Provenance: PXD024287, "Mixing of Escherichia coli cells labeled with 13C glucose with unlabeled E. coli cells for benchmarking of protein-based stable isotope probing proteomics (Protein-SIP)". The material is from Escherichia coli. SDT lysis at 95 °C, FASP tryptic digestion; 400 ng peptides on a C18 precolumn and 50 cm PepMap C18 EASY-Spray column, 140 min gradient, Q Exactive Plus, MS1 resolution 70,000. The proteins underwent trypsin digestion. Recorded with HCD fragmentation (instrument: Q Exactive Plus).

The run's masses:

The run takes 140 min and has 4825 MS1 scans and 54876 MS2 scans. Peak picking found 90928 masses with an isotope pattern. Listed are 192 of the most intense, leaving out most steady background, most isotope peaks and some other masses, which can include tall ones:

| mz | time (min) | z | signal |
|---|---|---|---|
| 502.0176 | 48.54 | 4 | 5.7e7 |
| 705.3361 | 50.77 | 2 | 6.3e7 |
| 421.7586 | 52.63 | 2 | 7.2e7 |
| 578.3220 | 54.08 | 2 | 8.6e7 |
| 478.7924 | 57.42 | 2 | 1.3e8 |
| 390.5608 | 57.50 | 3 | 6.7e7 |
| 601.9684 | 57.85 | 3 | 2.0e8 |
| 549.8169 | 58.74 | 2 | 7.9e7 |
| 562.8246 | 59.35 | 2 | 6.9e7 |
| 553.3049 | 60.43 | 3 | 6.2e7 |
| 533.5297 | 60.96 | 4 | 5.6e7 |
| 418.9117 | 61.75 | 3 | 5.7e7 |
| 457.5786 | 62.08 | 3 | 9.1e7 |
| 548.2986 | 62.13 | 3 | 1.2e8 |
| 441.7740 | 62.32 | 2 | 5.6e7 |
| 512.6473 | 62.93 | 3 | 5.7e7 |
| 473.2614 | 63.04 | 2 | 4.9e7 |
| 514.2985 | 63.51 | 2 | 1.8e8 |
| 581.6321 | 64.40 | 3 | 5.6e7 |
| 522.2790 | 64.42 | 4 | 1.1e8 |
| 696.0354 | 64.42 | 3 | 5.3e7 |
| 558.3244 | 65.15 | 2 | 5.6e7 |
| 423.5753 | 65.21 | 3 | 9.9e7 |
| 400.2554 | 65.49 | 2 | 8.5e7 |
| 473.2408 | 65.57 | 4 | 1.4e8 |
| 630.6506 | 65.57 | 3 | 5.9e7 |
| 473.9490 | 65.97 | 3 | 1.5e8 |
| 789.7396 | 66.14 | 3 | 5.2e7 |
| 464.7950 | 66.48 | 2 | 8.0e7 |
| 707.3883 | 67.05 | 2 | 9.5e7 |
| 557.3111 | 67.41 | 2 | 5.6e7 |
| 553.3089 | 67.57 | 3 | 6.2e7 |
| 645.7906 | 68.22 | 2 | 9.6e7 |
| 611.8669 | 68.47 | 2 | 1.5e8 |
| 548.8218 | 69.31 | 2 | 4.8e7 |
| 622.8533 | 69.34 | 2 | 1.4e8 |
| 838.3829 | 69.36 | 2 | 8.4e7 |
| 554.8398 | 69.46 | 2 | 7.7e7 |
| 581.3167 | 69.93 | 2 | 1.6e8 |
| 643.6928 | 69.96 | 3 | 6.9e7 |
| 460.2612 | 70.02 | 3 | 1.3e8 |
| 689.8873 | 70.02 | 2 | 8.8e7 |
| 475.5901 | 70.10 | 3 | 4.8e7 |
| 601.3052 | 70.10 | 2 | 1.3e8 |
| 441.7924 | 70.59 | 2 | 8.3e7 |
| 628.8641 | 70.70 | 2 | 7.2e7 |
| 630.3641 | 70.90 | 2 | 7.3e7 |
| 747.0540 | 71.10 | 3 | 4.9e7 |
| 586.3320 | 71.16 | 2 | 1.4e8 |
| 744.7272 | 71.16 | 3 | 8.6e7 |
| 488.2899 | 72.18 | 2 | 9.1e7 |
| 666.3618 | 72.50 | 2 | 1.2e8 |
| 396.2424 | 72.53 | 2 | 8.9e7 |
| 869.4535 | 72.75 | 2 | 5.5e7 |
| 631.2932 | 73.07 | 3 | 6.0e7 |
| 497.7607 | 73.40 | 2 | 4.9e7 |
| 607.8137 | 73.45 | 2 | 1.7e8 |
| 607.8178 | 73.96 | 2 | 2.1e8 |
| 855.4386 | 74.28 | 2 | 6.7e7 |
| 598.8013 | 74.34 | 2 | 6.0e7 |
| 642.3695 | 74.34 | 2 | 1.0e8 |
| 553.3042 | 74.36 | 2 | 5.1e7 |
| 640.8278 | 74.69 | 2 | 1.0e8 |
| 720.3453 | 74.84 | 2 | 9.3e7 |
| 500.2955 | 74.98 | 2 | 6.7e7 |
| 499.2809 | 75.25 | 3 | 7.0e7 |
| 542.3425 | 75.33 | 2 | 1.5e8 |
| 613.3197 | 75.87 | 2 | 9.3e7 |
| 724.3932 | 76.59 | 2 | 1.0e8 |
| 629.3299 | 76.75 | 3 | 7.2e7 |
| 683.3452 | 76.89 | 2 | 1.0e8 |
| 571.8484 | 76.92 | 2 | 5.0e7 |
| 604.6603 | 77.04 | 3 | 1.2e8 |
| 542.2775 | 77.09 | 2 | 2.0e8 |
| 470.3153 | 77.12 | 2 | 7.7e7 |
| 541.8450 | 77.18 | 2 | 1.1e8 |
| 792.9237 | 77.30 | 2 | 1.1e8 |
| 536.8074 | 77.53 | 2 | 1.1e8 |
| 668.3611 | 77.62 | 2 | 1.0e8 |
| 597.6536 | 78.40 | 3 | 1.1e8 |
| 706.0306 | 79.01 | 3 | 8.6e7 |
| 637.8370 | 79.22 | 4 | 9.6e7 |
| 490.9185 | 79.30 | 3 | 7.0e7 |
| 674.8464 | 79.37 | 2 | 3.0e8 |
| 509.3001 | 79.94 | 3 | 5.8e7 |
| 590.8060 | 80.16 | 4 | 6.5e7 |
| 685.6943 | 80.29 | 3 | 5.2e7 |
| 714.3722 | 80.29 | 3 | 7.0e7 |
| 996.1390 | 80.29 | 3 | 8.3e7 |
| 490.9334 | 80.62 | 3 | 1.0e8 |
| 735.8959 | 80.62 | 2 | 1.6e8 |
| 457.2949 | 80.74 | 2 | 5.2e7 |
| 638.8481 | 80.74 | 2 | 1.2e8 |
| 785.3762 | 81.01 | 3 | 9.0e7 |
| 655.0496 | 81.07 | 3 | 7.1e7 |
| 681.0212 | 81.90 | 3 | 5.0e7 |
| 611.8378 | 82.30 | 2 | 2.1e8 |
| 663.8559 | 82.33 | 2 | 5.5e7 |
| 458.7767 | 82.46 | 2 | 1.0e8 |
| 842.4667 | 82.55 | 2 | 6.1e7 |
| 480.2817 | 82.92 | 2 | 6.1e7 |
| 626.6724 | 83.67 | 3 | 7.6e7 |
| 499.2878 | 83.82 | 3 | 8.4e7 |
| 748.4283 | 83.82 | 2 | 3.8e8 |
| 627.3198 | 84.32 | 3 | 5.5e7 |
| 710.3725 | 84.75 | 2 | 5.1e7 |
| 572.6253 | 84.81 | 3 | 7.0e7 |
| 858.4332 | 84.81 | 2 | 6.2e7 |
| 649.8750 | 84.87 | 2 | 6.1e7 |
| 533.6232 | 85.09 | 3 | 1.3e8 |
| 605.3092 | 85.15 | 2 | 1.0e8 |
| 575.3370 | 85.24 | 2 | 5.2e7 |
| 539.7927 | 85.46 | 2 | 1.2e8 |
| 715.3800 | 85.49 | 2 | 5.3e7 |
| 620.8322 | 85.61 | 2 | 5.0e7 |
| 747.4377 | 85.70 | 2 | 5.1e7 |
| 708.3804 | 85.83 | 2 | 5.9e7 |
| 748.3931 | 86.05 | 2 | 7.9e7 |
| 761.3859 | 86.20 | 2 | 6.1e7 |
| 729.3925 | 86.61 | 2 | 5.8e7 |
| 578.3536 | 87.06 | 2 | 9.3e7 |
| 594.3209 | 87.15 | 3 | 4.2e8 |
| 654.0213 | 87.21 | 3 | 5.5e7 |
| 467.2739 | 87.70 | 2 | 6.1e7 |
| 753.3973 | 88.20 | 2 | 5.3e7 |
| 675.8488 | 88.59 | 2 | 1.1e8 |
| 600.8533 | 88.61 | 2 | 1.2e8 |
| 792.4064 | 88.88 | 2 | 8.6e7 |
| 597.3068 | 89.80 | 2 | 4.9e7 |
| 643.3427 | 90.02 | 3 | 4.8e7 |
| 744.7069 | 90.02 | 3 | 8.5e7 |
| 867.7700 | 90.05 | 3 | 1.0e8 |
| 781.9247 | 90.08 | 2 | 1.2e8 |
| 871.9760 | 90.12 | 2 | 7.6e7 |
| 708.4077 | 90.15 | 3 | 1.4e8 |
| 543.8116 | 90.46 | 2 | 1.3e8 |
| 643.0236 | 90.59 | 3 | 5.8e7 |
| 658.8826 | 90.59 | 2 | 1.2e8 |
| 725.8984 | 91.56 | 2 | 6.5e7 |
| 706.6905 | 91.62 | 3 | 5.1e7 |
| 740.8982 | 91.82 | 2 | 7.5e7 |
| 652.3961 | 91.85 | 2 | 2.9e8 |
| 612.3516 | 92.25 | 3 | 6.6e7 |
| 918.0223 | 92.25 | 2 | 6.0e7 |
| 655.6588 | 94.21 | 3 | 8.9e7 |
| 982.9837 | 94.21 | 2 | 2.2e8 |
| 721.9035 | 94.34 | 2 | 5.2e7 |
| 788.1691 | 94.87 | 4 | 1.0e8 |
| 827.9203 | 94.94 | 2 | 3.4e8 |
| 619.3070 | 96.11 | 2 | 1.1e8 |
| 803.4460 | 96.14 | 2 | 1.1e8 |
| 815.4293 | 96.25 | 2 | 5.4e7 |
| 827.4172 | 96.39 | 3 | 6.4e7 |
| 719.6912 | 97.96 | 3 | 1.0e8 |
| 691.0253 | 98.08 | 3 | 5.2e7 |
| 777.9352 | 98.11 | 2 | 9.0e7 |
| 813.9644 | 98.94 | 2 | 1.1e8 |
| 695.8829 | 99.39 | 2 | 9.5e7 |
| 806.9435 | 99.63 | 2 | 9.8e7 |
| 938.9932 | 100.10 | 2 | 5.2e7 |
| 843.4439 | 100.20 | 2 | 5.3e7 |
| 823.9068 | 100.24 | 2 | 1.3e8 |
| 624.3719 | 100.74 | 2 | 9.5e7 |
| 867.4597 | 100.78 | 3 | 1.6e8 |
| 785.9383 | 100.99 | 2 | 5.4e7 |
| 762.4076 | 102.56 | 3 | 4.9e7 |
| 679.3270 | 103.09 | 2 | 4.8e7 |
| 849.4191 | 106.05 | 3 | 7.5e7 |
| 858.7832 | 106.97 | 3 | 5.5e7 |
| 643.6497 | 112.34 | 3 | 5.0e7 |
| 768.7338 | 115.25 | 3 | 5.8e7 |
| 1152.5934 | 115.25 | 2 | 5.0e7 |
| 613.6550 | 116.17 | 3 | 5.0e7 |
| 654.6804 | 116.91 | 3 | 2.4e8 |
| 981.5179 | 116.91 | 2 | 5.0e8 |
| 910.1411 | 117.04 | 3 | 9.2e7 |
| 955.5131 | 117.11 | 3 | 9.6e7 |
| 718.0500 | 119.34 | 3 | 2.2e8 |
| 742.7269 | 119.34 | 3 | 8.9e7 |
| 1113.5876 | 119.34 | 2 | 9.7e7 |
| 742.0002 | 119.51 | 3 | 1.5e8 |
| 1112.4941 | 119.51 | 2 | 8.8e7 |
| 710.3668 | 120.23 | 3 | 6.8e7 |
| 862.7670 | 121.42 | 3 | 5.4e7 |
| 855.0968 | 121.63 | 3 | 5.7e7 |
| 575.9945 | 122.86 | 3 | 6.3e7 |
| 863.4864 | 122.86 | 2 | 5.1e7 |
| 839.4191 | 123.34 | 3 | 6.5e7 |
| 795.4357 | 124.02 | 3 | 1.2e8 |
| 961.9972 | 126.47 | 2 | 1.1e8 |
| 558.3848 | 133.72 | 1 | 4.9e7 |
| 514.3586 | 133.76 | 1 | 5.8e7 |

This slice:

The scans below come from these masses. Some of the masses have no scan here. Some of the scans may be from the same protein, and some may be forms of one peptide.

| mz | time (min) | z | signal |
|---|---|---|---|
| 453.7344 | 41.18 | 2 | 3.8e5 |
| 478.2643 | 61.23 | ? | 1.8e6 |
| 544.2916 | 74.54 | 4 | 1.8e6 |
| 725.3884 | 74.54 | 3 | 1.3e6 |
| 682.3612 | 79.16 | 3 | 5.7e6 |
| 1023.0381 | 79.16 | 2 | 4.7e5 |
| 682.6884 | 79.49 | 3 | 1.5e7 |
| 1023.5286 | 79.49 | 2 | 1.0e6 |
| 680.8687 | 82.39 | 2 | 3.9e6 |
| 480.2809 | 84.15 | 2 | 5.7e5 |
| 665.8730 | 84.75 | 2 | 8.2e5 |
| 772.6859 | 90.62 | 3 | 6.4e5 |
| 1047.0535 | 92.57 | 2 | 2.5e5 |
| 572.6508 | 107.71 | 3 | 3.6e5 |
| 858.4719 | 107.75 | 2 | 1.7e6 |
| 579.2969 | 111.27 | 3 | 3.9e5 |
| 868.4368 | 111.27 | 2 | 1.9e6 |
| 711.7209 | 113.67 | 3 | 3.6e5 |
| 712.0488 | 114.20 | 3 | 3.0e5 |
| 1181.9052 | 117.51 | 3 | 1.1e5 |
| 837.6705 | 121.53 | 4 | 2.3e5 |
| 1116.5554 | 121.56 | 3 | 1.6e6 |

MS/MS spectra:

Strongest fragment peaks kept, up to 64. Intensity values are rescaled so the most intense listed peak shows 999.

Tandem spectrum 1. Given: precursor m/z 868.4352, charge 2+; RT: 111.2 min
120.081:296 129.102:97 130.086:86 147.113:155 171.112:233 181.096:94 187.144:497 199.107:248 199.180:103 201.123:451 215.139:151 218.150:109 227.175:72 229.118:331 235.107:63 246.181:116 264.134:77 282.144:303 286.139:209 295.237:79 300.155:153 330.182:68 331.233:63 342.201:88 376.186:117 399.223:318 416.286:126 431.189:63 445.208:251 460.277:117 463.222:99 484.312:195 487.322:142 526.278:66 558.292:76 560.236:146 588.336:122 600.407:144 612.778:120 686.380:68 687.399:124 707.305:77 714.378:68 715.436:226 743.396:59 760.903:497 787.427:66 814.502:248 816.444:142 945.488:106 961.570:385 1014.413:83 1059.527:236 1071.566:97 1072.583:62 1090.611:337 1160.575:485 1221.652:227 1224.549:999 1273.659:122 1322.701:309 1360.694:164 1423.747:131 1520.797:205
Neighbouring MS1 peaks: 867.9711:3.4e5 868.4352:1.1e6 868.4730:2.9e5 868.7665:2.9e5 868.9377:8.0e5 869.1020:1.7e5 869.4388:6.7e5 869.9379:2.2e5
Fragment matches: 147.113: y1 +K | 218.150: y2 +A | 331.233: y3 +L | 460.277: y4 +E | 588.336: y5 +Q | 687.399: y6 +V | 816.444: y7 +E | 945.488: y8 +E | 1059.527: y9 +N | 1160.575: y10 +T | 1273.659: y11 +L | 1360.694: y12 +S | 229.118: b2 +DI | 376.186: b3 +F | 463.222: b4 +S | 129.102: y1-H2O | 130.086: y1-NH3 | 445.208: b4-H2O | 558.292: b5-H2O | 201.123: a2 | 120.081: imm F
Possible sequences:
  DIFSLTNEEVQELAK | 90%
From: Phosphoenolpyruvate synthase (ppsA, P23538)

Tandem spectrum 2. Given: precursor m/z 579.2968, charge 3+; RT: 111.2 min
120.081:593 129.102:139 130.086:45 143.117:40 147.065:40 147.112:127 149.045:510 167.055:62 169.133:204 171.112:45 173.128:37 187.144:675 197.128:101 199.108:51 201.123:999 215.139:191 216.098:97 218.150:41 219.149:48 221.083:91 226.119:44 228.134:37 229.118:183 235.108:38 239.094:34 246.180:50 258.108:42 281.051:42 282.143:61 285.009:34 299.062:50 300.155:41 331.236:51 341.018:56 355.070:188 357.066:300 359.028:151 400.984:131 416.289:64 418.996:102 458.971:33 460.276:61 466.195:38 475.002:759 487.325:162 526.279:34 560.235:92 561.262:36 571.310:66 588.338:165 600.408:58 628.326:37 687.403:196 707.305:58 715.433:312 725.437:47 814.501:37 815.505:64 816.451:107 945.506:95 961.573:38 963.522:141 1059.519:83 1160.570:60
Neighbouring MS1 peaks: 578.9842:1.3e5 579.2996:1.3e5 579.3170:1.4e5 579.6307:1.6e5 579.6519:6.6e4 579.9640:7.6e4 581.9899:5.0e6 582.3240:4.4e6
The same neutral mass as scan 1, in a different charge state and at about the same time. Recurring here: scan 1's y3, y4, y5, y6, y7, y8, y9 and y10.
Fragment matches: 147.112: y1 +K | 218.150: y2 +A | 331.236: y3 +L | 460.276: y4 +E | 588.338: y5 +Q | 687.403: y6 +V | 816.451: y7 +E | 945.506: y8 +E | 1059.519: y9 +N | 1160.570: y10 +T | 229.118: b2 +DI | 129.102: y1-H2O | 130.086: y1-NH3 | 571.310: y5-NH3 | 628.326: y11-H2O++ | 201.123: a2 | 120.081: imm F
Possible sequences:
  DIFSLTNEEVQELAK | 99%
From: Phosphoenolpyruvate synthase (ppsA, P23538)

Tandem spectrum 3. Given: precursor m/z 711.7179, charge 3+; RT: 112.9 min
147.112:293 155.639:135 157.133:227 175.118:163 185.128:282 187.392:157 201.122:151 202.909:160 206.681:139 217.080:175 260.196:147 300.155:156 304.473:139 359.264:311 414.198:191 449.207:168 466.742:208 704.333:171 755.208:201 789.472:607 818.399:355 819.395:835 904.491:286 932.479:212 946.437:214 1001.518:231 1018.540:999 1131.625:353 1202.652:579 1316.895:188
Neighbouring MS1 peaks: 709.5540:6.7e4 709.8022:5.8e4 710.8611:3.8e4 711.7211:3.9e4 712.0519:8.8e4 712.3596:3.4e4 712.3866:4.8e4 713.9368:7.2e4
Fragment matches: 147.112: y1 +K | 260.196: y2 +I | 359.264: y3 +V | 789.472: y7 | 904.491: y8 +D | 1018.540: y9 +N | 1131.625: y10 +L | 1202.652: y11 +A | 300.155: b3 +VAE | 414.198: b4 +N | 818.399: b8 | 1001.518: y9-NH3 | 157.133: int(IA-CO) | 185.128: int(IA) | 217.080: int(DT)
Possible sequences:
  VAENGYIAIALNDTTEVVIK | 99%
From: Sec translocon accessory complex subunit YajC (yajC, P0ADZ9)

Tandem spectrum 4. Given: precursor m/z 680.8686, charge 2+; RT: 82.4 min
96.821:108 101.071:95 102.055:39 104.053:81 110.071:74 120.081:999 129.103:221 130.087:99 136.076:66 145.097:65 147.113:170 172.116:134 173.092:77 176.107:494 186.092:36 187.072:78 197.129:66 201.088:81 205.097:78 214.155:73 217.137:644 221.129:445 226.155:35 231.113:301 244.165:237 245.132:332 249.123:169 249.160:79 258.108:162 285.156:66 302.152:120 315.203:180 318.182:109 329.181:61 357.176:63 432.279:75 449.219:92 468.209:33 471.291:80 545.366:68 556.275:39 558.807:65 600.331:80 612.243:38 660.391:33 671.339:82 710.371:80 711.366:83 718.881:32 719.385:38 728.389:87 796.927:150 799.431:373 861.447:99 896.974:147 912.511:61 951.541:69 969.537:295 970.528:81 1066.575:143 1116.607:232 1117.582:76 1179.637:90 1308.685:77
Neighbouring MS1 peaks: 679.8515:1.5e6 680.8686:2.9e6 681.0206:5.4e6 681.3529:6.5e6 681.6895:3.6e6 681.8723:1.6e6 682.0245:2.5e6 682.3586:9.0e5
Fragment matches: 147.113: y1 +K | 244.165: y2 +P | 315.203: y3 +A | 471.291: y5 +GV | 600.331: y6 +E | 728.389: y7 +Q | 799.431: y8 +A | 912.511: y9 +L | 969.537: y10 +G | 1116.607: y11 +F | 558.807: y11++ | 245.132: b2 +ML | 449.219: b4 +FG | 1117.582: b11 | 129.103: y1-H2O | 130.087: y1-NH3 | 226.155: y2-H2O | 711.366: y7-NH3 | 951.541: y10-H2O | 217.137: a2 | 187.072: int(EG) | 205.097: int(FG) | 258.108: int(QE) | 318.182: int(LFG) | 357.176: int(EGVA) | 101.071: imm Q | 102.055: imm E | 104.053: imm M | 120.081: imm F
Possible sequences:
  MLFGLAQEGVAPK | 99%
From: D-serine/D-alanine/glycine transporter (cycA, P0AAE1)
Probable second peptide in the scan: FTAEGVQEIDYKDIATLK [z=3] - 249.123: b2 | 432.279: y4 | 545.366: y5 | 660.391: y6 | 1066.575: y9

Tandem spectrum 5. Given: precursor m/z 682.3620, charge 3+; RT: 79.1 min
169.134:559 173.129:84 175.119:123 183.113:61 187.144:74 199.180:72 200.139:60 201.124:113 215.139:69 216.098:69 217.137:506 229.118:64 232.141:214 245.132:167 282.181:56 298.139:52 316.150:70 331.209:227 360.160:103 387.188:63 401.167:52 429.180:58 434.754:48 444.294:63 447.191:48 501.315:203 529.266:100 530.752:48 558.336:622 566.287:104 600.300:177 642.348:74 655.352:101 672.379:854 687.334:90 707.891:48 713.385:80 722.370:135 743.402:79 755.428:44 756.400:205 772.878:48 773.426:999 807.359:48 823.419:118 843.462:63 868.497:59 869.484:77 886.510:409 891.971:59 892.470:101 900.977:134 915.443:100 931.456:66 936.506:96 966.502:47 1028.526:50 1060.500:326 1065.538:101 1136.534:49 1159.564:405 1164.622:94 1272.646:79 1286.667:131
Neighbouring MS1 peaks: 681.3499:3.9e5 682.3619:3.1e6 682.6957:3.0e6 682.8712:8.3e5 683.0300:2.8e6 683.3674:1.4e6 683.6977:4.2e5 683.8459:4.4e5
Fragment matches: 175.119: y1 +R | 232.141: y2 +G | 331.209: y3 +V | 444.294: y4 +L | 501.315: y5 +G | 558.336: y6 +G | 672.379: y7 +N | 773.426: y8 +T | 886.510: y9 +L | 1286.667: y13 | 707.891: y14++ +K | 743.402: y15++ +A | 843.462: y17++ +SI | 900.977: y18++ +D | 966.502: y19++ +M | 245.132: b2 +LM | 360.160: b3 +D | 447.191: b4 +S | 931.456: b9 | 1060.500: b10 +E | 530.752: b10++ | 1159.564: b11 +V | 1272.646: b12 +L | 772.878: b15++ +TNG | 655.352: y7-NH3 | 756.400: y8-NH3 | 868.497: y9-H2O | 869.484: y9-NH3 | 434.754: y9-H2O++ | 891.971: y18-H2O++ | 892.470: y18-NH3++ | 429.180: b4-H2O | 217.137: a2 | 187.144: int(LT-CO) | 200.139: int(AK) | 215.139: int(LT) | 216.098: int(TN) | 229.118: int(EV) | 298.139: int(DSI-H2O) | 316.150: int(DSI) | 387.188: int(DSIA) | 401.167: int(GDEV)
Possible sequences:
  LMDSIAKGDEVLTNGGLVGR | 99%
From: Sec translocon accessory complex subunit YajC (yajC, P0ADZ9)
Probable second peptide in the scan: VTVELTPYDLSK [z=2] - 201.124: b2 | 722.370: y6 | 823.419: y7 | 936.506: y8 | 1164.622: y10

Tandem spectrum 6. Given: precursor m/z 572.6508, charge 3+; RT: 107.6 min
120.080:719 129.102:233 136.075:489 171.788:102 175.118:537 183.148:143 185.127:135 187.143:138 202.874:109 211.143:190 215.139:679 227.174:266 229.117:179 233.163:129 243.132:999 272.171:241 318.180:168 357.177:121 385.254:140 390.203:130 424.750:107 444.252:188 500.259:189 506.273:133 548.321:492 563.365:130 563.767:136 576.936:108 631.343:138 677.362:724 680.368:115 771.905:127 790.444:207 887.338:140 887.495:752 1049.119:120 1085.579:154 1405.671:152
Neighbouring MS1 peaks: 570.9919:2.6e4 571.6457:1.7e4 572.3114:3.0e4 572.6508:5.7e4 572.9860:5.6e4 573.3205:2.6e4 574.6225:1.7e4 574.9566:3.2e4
Fragment matches: 175.118: y1 +R | 272.171: y2 +P | 385.254: y3 +L | 548.321: y4 +Y | 677.362: y5 +E | 790.444: y6 +L | 887.495: y7 +P | 444.252: y7++ | 243.132: b2 +LE | 390.203: b3 +F | 631.343: b6 +IGA | 215.139: a2 | 183.148: int(PL-CO) | 211.143: int(PL) | 318.180: int(FIG) | 120.080: imm F | 136.075: imm Y
Possible sequences:
  LEFIGAPTPLEYLPR | 99%
From: D-cysteine desulfhydrase (dcyD, Q8XBC7)

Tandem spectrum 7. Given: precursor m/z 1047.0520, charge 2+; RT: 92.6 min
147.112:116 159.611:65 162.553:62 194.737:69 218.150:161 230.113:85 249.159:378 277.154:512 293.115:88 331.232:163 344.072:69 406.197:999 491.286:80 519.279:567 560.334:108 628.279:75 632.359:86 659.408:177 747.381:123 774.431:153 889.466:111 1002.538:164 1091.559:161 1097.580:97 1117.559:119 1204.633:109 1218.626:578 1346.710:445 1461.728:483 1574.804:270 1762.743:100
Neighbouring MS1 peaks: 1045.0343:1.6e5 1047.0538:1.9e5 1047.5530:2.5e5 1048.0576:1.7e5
Fragment matches: 147.112: y1 +K | 218.150: y2 +A | 331.232: y3 +L | 560.334: y5 +TQ | 659.408: y6 +V | 774.431: y7 +D | 889.466: y8 +D | 1002.538: y9 +I | 1117.559: y10 +D | 1218.626: y11 +T | 1346.710: y12 +K | 1461.728: y13 +D | 1574.804: y14 +L | 277.154: b2 +IY | 406.197: b3 +E | 519.279: b4 +L | 632.359: b5 +L | 747.381: b6 +D | 1091.559: b9 +KTD | 1204.633: b10 +I | 249.159: a2 | 491.286: a4 | 230.113: int(TQ)
Possible sequences:
  IYELLDKTDIDDVTQLAK | 99%
From: Phosphoenolpyruvate synthase (ppsA, P23538)

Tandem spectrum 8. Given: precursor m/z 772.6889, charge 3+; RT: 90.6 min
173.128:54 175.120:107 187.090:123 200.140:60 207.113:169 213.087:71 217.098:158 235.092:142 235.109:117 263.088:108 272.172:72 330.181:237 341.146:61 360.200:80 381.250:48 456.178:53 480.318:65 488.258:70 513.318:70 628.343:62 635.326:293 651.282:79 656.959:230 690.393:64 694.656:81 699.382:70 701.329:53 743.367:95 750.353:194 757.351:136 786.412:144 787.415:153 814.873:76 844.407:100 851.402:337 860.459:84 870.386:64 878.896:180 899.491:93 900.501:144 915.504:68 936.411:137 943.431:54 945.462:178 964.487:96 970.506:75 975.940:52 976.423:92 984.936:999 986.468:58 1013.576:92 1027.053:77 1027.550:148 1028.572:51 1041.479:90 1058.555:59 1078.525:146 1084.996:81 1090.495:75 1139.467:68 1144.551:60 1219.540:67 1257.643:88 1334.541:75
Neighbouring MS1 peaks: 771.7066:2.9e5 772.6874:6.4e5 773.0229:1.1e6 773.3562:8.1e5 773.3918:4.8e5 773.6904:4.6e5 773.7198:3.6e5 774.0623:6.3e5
Fragment matches: no assignments
Possible sequences: no confident match

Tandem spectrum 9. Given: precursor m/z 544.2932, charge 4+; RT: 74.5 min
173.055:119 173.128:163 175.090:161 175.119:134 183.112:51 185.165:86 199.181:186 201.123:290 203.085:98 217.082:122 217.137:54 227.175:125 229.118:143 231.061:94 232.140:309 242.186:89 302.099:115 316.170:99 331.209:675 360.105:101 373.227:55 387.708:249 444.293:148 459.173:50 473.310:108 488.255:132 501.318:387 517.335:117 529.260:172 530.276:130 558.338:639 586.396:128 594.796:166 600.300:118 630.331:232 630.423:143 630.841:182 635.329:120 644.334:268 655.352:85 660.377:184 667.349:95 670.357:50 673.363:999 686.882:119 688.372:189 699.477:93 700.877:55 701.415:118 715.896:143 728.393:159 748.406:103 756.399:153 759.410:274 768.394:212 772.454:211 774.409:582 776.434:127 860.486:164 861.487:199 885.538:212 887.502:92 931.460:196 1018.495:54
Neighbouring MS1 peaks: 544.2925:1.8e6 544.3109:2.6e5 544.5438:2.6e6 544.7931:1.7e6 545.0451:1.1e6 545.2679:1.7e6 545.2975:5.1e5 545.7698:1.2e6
Against scan 5, the neutral mass is about 129.08 Da heavier. Shared peaks include scan 5's y1, y2, y3, y4, y5 and y6.
Fragment matches: 175.119: y1 +R | 232.140: y2 +G | 331.209: y3 +V | 444.293: y4 +L | 501.318: y5 +G | 558.338: y6 +G | 673.363: y7 +N[Deamidated] | 774.409: y8 +T | 387.708: y8++ | 242.186: b2 +KL | 373.227: b3 +M | 488.255: b4 +D | 688.372: b6 +SI | 759.410: b7 +A | 887.502: b8 +K | 530.276: b10++ +GD | 594.796: b11++ +E | 644.334: b12++ +V | 700.877: b13++ +L | 667.349: b20+++ | 756.399: y8-H2O | 670.357: b6-H2O | 635.329: b12-H2O++ | 660.377: a6 | 173.055: int(GD) | 173.128: int(SI-CO) | 183.112: int(SI-H2O) | 201.123: int(SI) | 217.082: int(TN[Deamidated]) | 229.118: int(EV) | 302.099: int(GDE)
Possible sequences:
  KLMDSIAKGDEVLTN[Deamidated]GGLVGR | 99%
From: Sec translocon accessory complex subunit YajC (yajC, P0ADZ9)

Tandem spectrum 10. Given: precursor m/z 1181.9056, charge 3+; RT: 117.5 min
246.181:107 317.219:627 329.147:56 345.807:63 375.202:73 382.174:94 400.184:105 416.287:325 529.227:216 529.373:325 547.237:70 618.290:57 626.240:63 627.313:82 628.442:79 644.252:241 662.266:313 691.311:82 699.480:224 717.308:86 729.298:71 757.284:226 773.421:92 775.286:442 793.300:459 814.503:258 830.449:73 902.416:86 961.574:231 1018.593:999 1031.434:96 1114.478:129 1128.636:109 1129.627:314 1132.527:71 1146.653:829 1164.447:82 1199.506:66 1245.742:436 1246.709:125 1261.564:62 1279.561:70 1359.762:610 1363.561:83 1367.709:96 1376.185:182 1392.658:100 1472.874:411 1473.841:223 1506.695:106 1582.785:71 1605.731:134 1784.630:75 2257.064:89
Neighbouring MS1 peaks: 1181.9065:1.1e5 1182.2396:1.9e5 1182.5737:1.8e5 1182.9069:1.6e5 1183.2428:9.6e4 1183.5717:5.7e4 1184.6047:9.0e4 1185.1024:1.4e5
Fragment matches: 246.181: y2 +VK | 317.219: y3 +A | 416.287: y4 +V | 529.373: y5 +L | 628.442: y6 +V | 699.480: y7 +A | 814.503: y8 +D | 961.574: y9 +F | 1018.593: y10 +G | 1146.653: y11 +Q | 1245.742: y12 +V | 1359.762: y13 +N | 1376.185: y26++ | 547.237: b6 | 662.266: b7 +D | 793.300: b8 +M | 1128.636: y11-H2O | 1129.627: y11-NH3 | 1367.709: y26-NH3++ | 329.147: b4-H2O | 400.184: b5-H2O | 529.227: b6-H2O | 644.252: b7-H2O | 775.286: b8-H2O | 1363.561: b14-H2O | 375.202: int(FLN)
Possible sequences:
  SSATAEDMPDASFAGQQETFLNVQGFDAVLVAVK | 90%
From: Phosphoenolpyruvate synthase (ppsA, P23538)

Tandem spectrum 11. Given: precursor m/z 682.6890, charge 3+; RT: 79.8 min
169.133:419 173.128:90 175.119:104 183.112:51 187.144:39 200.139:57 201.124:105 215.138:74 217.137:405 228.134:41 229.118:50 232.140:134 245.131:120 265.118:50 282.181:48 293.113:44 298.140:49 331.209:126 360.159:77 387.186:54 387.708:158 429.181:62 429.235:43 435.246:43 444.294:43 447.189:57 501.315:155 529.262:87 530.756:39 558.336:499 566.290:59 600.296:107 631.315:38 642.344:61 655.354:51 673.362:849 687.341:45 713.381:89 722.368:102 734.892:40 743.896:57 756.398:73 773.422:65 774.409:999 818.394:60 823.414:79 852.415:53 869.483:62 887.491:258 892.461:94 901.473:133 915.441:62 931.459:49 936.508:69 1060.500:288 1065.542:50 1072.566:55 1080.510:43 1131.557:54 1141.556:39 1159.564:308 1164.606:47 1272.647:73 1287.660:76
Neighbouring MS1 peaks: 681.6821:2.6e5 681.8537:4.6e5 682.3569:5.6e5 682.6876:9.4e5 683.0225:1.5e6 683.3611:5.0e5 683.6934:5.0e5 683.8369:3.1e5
Compared with scan 5, the neutral mass is about 0.98 Da heavier. Recurring here: scan 5's b11, b12, y1, y2, y3, y4, y5 and y6. Moved by the same mass, divided by the ion's charge: that scan's y7 to 673.362, y8 to 774.409, y9 to 887.491, y13 to 1287.660, y15++ to 743.896.
Fragment matches: 175.119: y1 +R | 232.140: y2 +G | 331.209: y3 +V | 444.294: y4 +L | 501.315: y5 +G | 558.336: y6 +G | 673.362: y7 +N[Deamidated] | 774.409: y8 +T | 387.708: y8++ | 887.491: y9 +L | 1287.660: y13 | 743.896: y15++ +AK | 901.473: y18++ +DSI | 245.131: b2 +LM | 360.159: b3 +D | 447.189: b4 +S | 631.315: b6 +IA | 931.459: b9 +KGD | 1060.500: b10 +E | 530.756: b10++ | 1159.564: b11 +V | 1272.647: b12 +L | 687.341: b13++ +T | 756.398: y8-H2O | 869.483: y9-H2O | 435.246: y9-H2O++ | 734.892: y15-H2O++ | 892.461: y18-H2O++ | 429.181: b4-H2O | 1141.556: b11-H2O | 217.137: a2 | 173.128: int(SI-CO) | 183.112: int(SI-H2O) | 187.144: int(LT-CO) | 200.139: int(AK) | 201.124: int(SI) | 215.138: int(LT) | 228.134: int(GGL) | 229.118: int(EV) | 387.186: int(DSIA) | 429.235: int(VLTN[Deamidated])
Possible sequences:
  LMDSIAKGDEVLTN[Deamidated]GGLVGR | 99%
From: Sec translocon accessory complex subunit YajC (yajC, P0ADZ9)

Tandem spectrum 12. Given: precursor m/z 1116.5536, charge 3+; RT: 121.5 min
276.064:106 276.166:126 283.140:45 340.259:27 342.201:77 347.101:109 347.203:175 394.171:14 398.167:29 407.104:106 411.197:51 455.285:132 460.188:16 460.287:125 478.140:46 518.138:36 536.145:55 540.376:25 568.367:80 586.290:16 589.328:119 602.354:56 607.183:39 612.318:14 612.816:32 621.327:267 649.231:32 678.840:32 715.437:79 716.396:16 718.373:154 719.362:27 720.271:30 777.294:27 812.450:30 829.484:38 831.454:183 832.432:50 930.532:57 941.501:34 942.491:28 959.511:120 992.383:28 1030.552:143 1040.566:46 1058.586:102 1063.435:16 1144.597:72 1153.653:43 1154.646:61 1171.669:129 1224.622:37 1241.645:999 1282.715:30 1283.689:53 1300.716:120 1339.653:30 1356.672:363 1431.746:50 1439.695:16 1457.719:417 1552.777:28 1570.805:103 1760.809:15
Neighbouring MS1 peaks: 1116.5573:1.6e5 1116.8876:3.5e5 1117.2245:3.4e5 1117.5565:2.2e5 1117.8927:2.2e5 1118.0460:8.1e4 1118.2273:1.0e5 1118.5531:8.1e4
Fragment matches: 276.166: y2 +TR | 347.203: y3 +A | 460.287: y4 +L | 589.328: y5 +E | 718.373: y6 +E | 831.454: y7 +L | 959.511: y8 +Q | 1030.552: y9 +A | 1144.597: y10 +N | 1241.645: y11 +P | 621.327: y11++ | 1356.672: y12 +D | 678.840: y12++ | 1457.719: y13 +T | 1570.805: y14 +L | 340.259: b3 +LLL | 455.285: b4 +D | 568.367: b5 +L | 715.437: b6 +F | 829.484: b7 +N | 930.532: b8 +T | 1058.586: b9 +Q | 1171.669: b10 +I | 1300.716: b11 +E | 1431.746: b12 +M | 941.501: y8-H2O | 942.491: y8-NH3 | 1224.622: y11-NH3 | 612.318: y11-H2O++ | 612.816: y11-NH3++ | 1339.653: y12-NH3 | 812.450: b7-NH3 | 1040.566: b9-H2O | 1153.653: b10-H2O | 1154.646: b10-NH3 | 1283.689: b11-NH3 | 1760.809: b15-NH3 | 540.376: a5 | 276.064: int(C[Carbamidomethyl]D) | 283.140: int(PNA) | 342.201: int(LLD) | 347.101: int(C[Carbamidomethyl]DA) | 398.167: int(DPNA) | 407.104: int(MC[Carbamidomethyl]D) | 411.197: int(PNAQ) | 460.188: int(C[Carbamidomethyl]DAL) | 478.140: int(MC[Carbamidomethyl]DA) | 536.145: int(EMC[Carbamidomethyl]D)
Possible sequences:
  LLLDLFNTQIEMC[Carbamidomethyl]DALTDPNAQLEELATR | 99%
From: D-cysteine desulfhydrase (dcyD, Q8XBC7)

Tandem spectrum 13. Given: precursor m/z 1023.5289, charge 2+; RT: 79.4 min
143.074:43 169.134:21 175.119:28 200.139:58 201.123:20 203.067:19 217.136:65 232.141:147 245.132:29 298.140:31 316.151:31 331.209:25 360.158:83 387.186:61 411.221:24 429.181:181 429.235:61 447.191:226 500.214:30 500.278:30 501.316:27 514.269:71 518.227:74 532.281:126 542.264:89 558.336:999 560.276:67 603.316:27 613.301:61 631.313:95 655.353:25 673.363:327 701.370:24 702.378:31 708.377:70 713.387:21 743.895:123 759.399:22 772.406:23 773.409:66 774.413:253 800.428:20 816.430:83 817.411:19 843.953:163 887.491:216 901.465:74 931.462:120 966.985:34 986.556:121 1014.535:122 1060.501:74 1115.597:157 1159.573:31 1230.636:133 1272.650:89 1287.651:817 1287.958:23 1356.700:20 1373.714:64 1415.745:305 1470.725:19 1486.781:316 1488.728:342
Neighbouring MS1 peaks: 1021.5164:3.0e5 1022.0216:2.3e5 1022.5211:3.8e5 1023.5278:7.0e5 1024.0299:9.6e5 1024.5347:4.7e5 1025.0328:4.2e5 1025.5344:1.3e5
The same neutral mass as scan 11, at another charge and at about the same time. Recurring here: that scan's y5, y6, y7, y8, y9, y13, y15++ and y18++.
Fragment matches: 175.119: y1 +R | 232.141: y2 +G | 331.209: y3 +V | 501.316: y5 +GL | 558.336: y6 +G | 673.363: y7 +N[Deamidated] | 774.413: y8 +T | 887.491: y9 +L | 986.556: y10 +V | 1115.597: y11 +E | 1230.636: y12 +D | 1287.651: y13 +G | 1415.745: y14 +K | 708.377: y14++ | 1486.781: y15 +A | 743.895: y15++ | 800.428: y16++ +I | 843.953: y17++ +S | 901.465: y18++ +D | 966.985: y19++ +M | 245.132: b2 +LM | 360.158: b3 +D | 447.191: b4 +S | 560.276: b5 +I | 631.313: b6 +A | 759.399: b7 +K | 816.430: b8 +G | 931.462: b9 +D | 1060.501: b10 +E | 1159.573: b11 +V | 1272.650: b12 +L | 1373.714: b13 +T | 1488.728: b14 +N[Deamidated] | 429.181: b4-H2O | 542.264: b5-H2O | 613.301: b6-H2O | 1470.725: b14-H2O | 217.136: a2 | 532.281: a5 | 603.316: a6 | 1014.535: parent-H2O++ | 200.139: int(AK) | 201.123: int(SI) | 203.067: int(DS) | 298.140: int(DSI-H2O) | 316.151: int(DSI) | 387.186: int(DSIA) | 429.235: int(VLTN[Deamidated])
Possible sequences:
  LMDSIAKGDEVLTN[Deamidated]GGLVGR | 99%
From: Sec translocon accessory complex subunit YajC (yajC, P0ADZ9)

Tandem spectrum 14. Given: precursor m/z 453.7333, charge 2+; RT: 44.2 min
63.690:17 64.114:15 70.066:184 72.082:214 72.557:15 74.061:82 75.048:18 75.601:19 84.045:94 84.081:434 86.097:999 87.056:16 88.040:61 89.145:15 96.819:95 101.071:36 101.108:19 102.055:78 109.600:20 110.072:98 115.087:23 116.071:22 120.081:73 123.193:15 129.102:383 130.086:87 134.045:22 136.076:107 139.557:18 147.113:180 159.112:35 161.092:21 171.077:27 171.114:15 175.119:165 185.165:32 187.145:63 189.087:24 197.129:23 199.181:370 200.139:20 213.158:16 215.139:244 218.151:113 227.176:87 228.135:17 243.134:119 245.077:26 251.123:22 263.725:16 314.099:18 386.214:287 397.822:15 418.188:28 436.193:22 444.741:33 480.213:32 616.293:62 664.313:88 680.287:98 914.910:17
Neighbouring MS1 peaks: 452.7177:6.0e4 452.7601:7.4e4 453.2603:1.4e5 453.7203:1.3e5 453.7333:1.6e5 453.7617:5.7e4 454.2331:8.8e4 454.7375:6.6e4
Fragment matches: no assignments
Possible sequences: none found

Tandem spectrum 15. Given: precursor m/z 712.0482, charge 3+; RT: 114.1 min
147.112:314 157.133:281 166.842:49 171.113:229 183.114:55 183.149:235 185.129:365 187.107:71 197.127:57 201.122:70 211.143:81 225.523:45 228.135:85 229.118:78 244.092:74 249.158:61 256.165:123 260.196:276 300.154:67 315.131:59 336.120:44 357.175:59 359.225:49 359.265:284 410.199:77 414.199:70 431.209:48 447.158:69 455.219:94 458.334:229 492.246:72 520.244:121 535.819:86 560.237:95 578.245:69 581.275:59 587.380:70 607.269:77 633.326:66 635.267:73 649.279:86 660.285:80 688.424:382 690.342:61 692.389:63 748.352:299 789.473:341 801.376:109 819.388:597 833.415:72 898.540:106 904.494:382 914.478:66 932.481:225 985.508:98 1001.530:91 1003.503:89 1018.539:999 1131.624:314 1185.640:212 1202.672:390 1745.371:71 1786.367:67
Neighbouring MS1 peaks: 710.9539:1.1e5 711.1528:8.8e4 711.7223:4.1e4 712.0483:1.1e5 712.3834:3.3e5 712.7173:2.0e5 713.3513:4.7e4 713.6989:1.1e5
Relative to scan 3, the neutral mass is about 0.99 Da heavier. Recurring here: scan 3's y1, y2, y3, y7, y8, y9, y10 and y11. Shifted by that mass: scan 3's b8 to 819.388.
Fragment matches: 147.112: y1 +K | 260.196: y2 +I | 359.265: y3 +V | 458.334: y4 +V | 587.380: y5 +E | 688.424: y6 +T | 789.473: y7 +T | 904.494: y8 +D | 1018.539: y9 +N | 1131.624: y10 +L | 1202.672: y11 +A | 171.113: b2 +VA | 300.154: b3 +E | 635.267: b6 +N[Deamidated]GY | 748.352: b7 +I | 819.388: b8 +A | 932.481: b9 +I | 1003.503: b10 +A | 1185.640: y11-NH3 | 801.376: b8-H2O | 985.508: b10-H2O | 607.269: a6 | 157.133: int(IA-CO) | 185.129: int(IA) | 201.122: int(EV-CO) | 228.135: int(LN) | 229.118: int(EV) | 256.165: int(AIA) | 336.120: int(N[Deamidated]GY) | 414.199: int(ALND)
Possible sequences:
  VAEN[Deamidated]GYIAIALNDTTEVVIK | 80%
From: Sec translocon accessory complex subunit YajC (yajC, P0ADZ9), if the peptide is right

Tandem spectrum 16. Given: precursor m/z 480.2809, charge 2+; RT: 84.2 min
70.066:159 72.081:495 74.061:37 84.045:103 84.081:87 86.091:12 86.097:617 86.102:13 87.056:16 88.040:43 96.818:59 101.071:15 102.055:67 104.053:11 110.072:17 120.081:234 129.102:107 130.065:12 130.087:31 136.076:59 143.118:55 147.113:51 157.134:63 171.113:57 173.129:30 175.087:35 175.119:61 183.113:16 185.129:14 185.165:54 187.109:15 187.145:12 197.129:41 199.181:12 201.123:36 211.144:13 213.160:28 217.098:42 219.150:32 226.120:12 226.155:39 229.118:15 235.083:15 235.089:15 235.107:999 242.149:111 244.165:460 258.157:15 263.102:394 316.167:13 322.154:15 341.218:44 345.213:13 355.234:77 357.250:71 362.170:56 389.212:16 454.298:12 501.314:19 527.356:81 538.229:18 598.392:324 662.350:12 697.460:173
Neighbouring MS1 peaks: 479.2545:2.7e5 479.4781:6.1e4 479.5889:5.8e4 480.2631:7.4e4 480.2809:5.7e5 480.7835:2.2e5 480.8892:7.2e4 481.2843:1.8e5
Fragment matches: 147.113: y1 +K | 244.165: y2 +P | 357.250: y3 +L | 527.356: y5 +AV | 598.392: y6 +A | 697.460: y7 +V | 263.102: b2 +DF | 362.170: b3 +V | 129.102: y1-H2O | 130.087: y1-NH3 | 226.155: y2-H2O | 88.040: a1 | 235.107: a2 | 143.118: int(VA-CO) | 171.113: int(VA) | 185.165: int(VL-CO) | 211.144: int(LP) | 213.160: int(VL) | 242.149: int(VAA) | 341.218: int(VAAV) | 355.234: int(AAVL) | 70.066: imm P | 72.081: imm V | 84.081: imm K-NH3 | 86.097: imm L/I | 120.081: imm F
Possible sequences:
  DFVAAVLPK | 99%
From: Sec translocon accessory complex subunit YajC (yajC, P0ADZ9)

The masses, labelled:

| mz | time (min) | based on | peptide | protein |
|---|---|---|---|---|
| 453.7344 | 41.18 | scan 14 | unlabelled | - |
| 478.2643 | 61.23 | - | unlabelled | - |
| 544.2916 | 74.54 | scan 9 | KLMDSIAKGDEVLTN[Deamidated]GGLVGR | yajC |
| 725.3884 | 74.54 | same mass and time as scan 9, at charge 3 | KLMDSIAKGDEVLTN[Deamidated]GGLVGR | yajC |
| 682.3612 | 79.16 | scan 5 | LMDSIAKGDEVLTNGGLVGR | yajC |
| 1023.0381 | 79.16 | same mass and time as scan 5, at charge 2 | LMDSIAKGDEVLTNGGLVGR | yajC |
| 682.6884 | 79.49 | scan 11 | LMDSIAKGDEVLTN[Deamidated]GGLVGR | yajC |
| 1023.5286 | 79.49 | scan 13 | LMDSIAKGDEVLTN[Deamidated]GGLVGR | yajC |
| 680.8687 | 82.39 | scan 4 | MLFGLAQEGVAPK | cycA |
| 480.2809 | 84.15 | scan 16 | DFVAAVLPK | yajC |
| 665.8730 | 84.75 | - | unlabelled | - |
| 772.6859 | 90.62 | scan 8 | unlabelled | - |
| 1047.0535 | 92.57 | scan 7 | IYELLDKTDIDDVTQLAK | ppsA |
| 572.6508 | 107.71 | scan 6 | LEFIGAPTPLEYLPR | dcyD |
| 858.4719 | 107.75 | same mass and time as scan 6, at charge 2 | LEFIGAPTPLEYLPR | dcyD |
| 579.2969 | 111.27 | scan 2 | DIFSLTNEEVQELAK | ppsA |
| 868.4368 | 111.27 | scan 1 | DIFSLTNEEVQELAK | ppsA |
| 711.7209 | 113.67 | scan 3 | VAENGYIAIALNDTTEVVIK | yajC |
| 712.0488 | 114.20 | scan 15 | VAEN[Deamidated]GYIAIALNDTTEVVIK (uncertain) | yajC, if the peptide is right |
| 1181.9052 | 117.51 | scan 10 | SSATAEDMPDASFAGQQETFLNVQGFDAVLVAVK | ppsA |
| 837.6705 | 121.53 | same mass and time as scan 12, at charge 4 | LLLDLFNTQIEMC[Carbamidomethyl]DALTDPNAQLEELATR | dcyD |
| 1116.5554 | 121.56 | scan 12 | LLLDLFNTQIEMC[Carbamidomethyl]DALTDPNAQLEELATR | dcyD |

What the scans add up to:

- Scans 1, 2, 7 and 10: 3 peptides of Phosphoenolpyruvate synthase (ppsA, P23538). These scans cover residues 69-86, 128-161 and 290-304 of its 792 residues.
- Scans 3, 5, 9, 11, 13 and 16: 4 peptides of Sec translocon accessory complex subunit YajC (yajC, P0ADZ9). These scans cover residues 51-71, 75-94 and 96-104 of its 110 residues. Scan 15 may belong here too.
- Scans 6 and 12: 2 peptides of D-cysteine desulfhydrase (dcyD, Q8XBC7). These scans cover residues 12-26 and 117-145 of its 328 residues.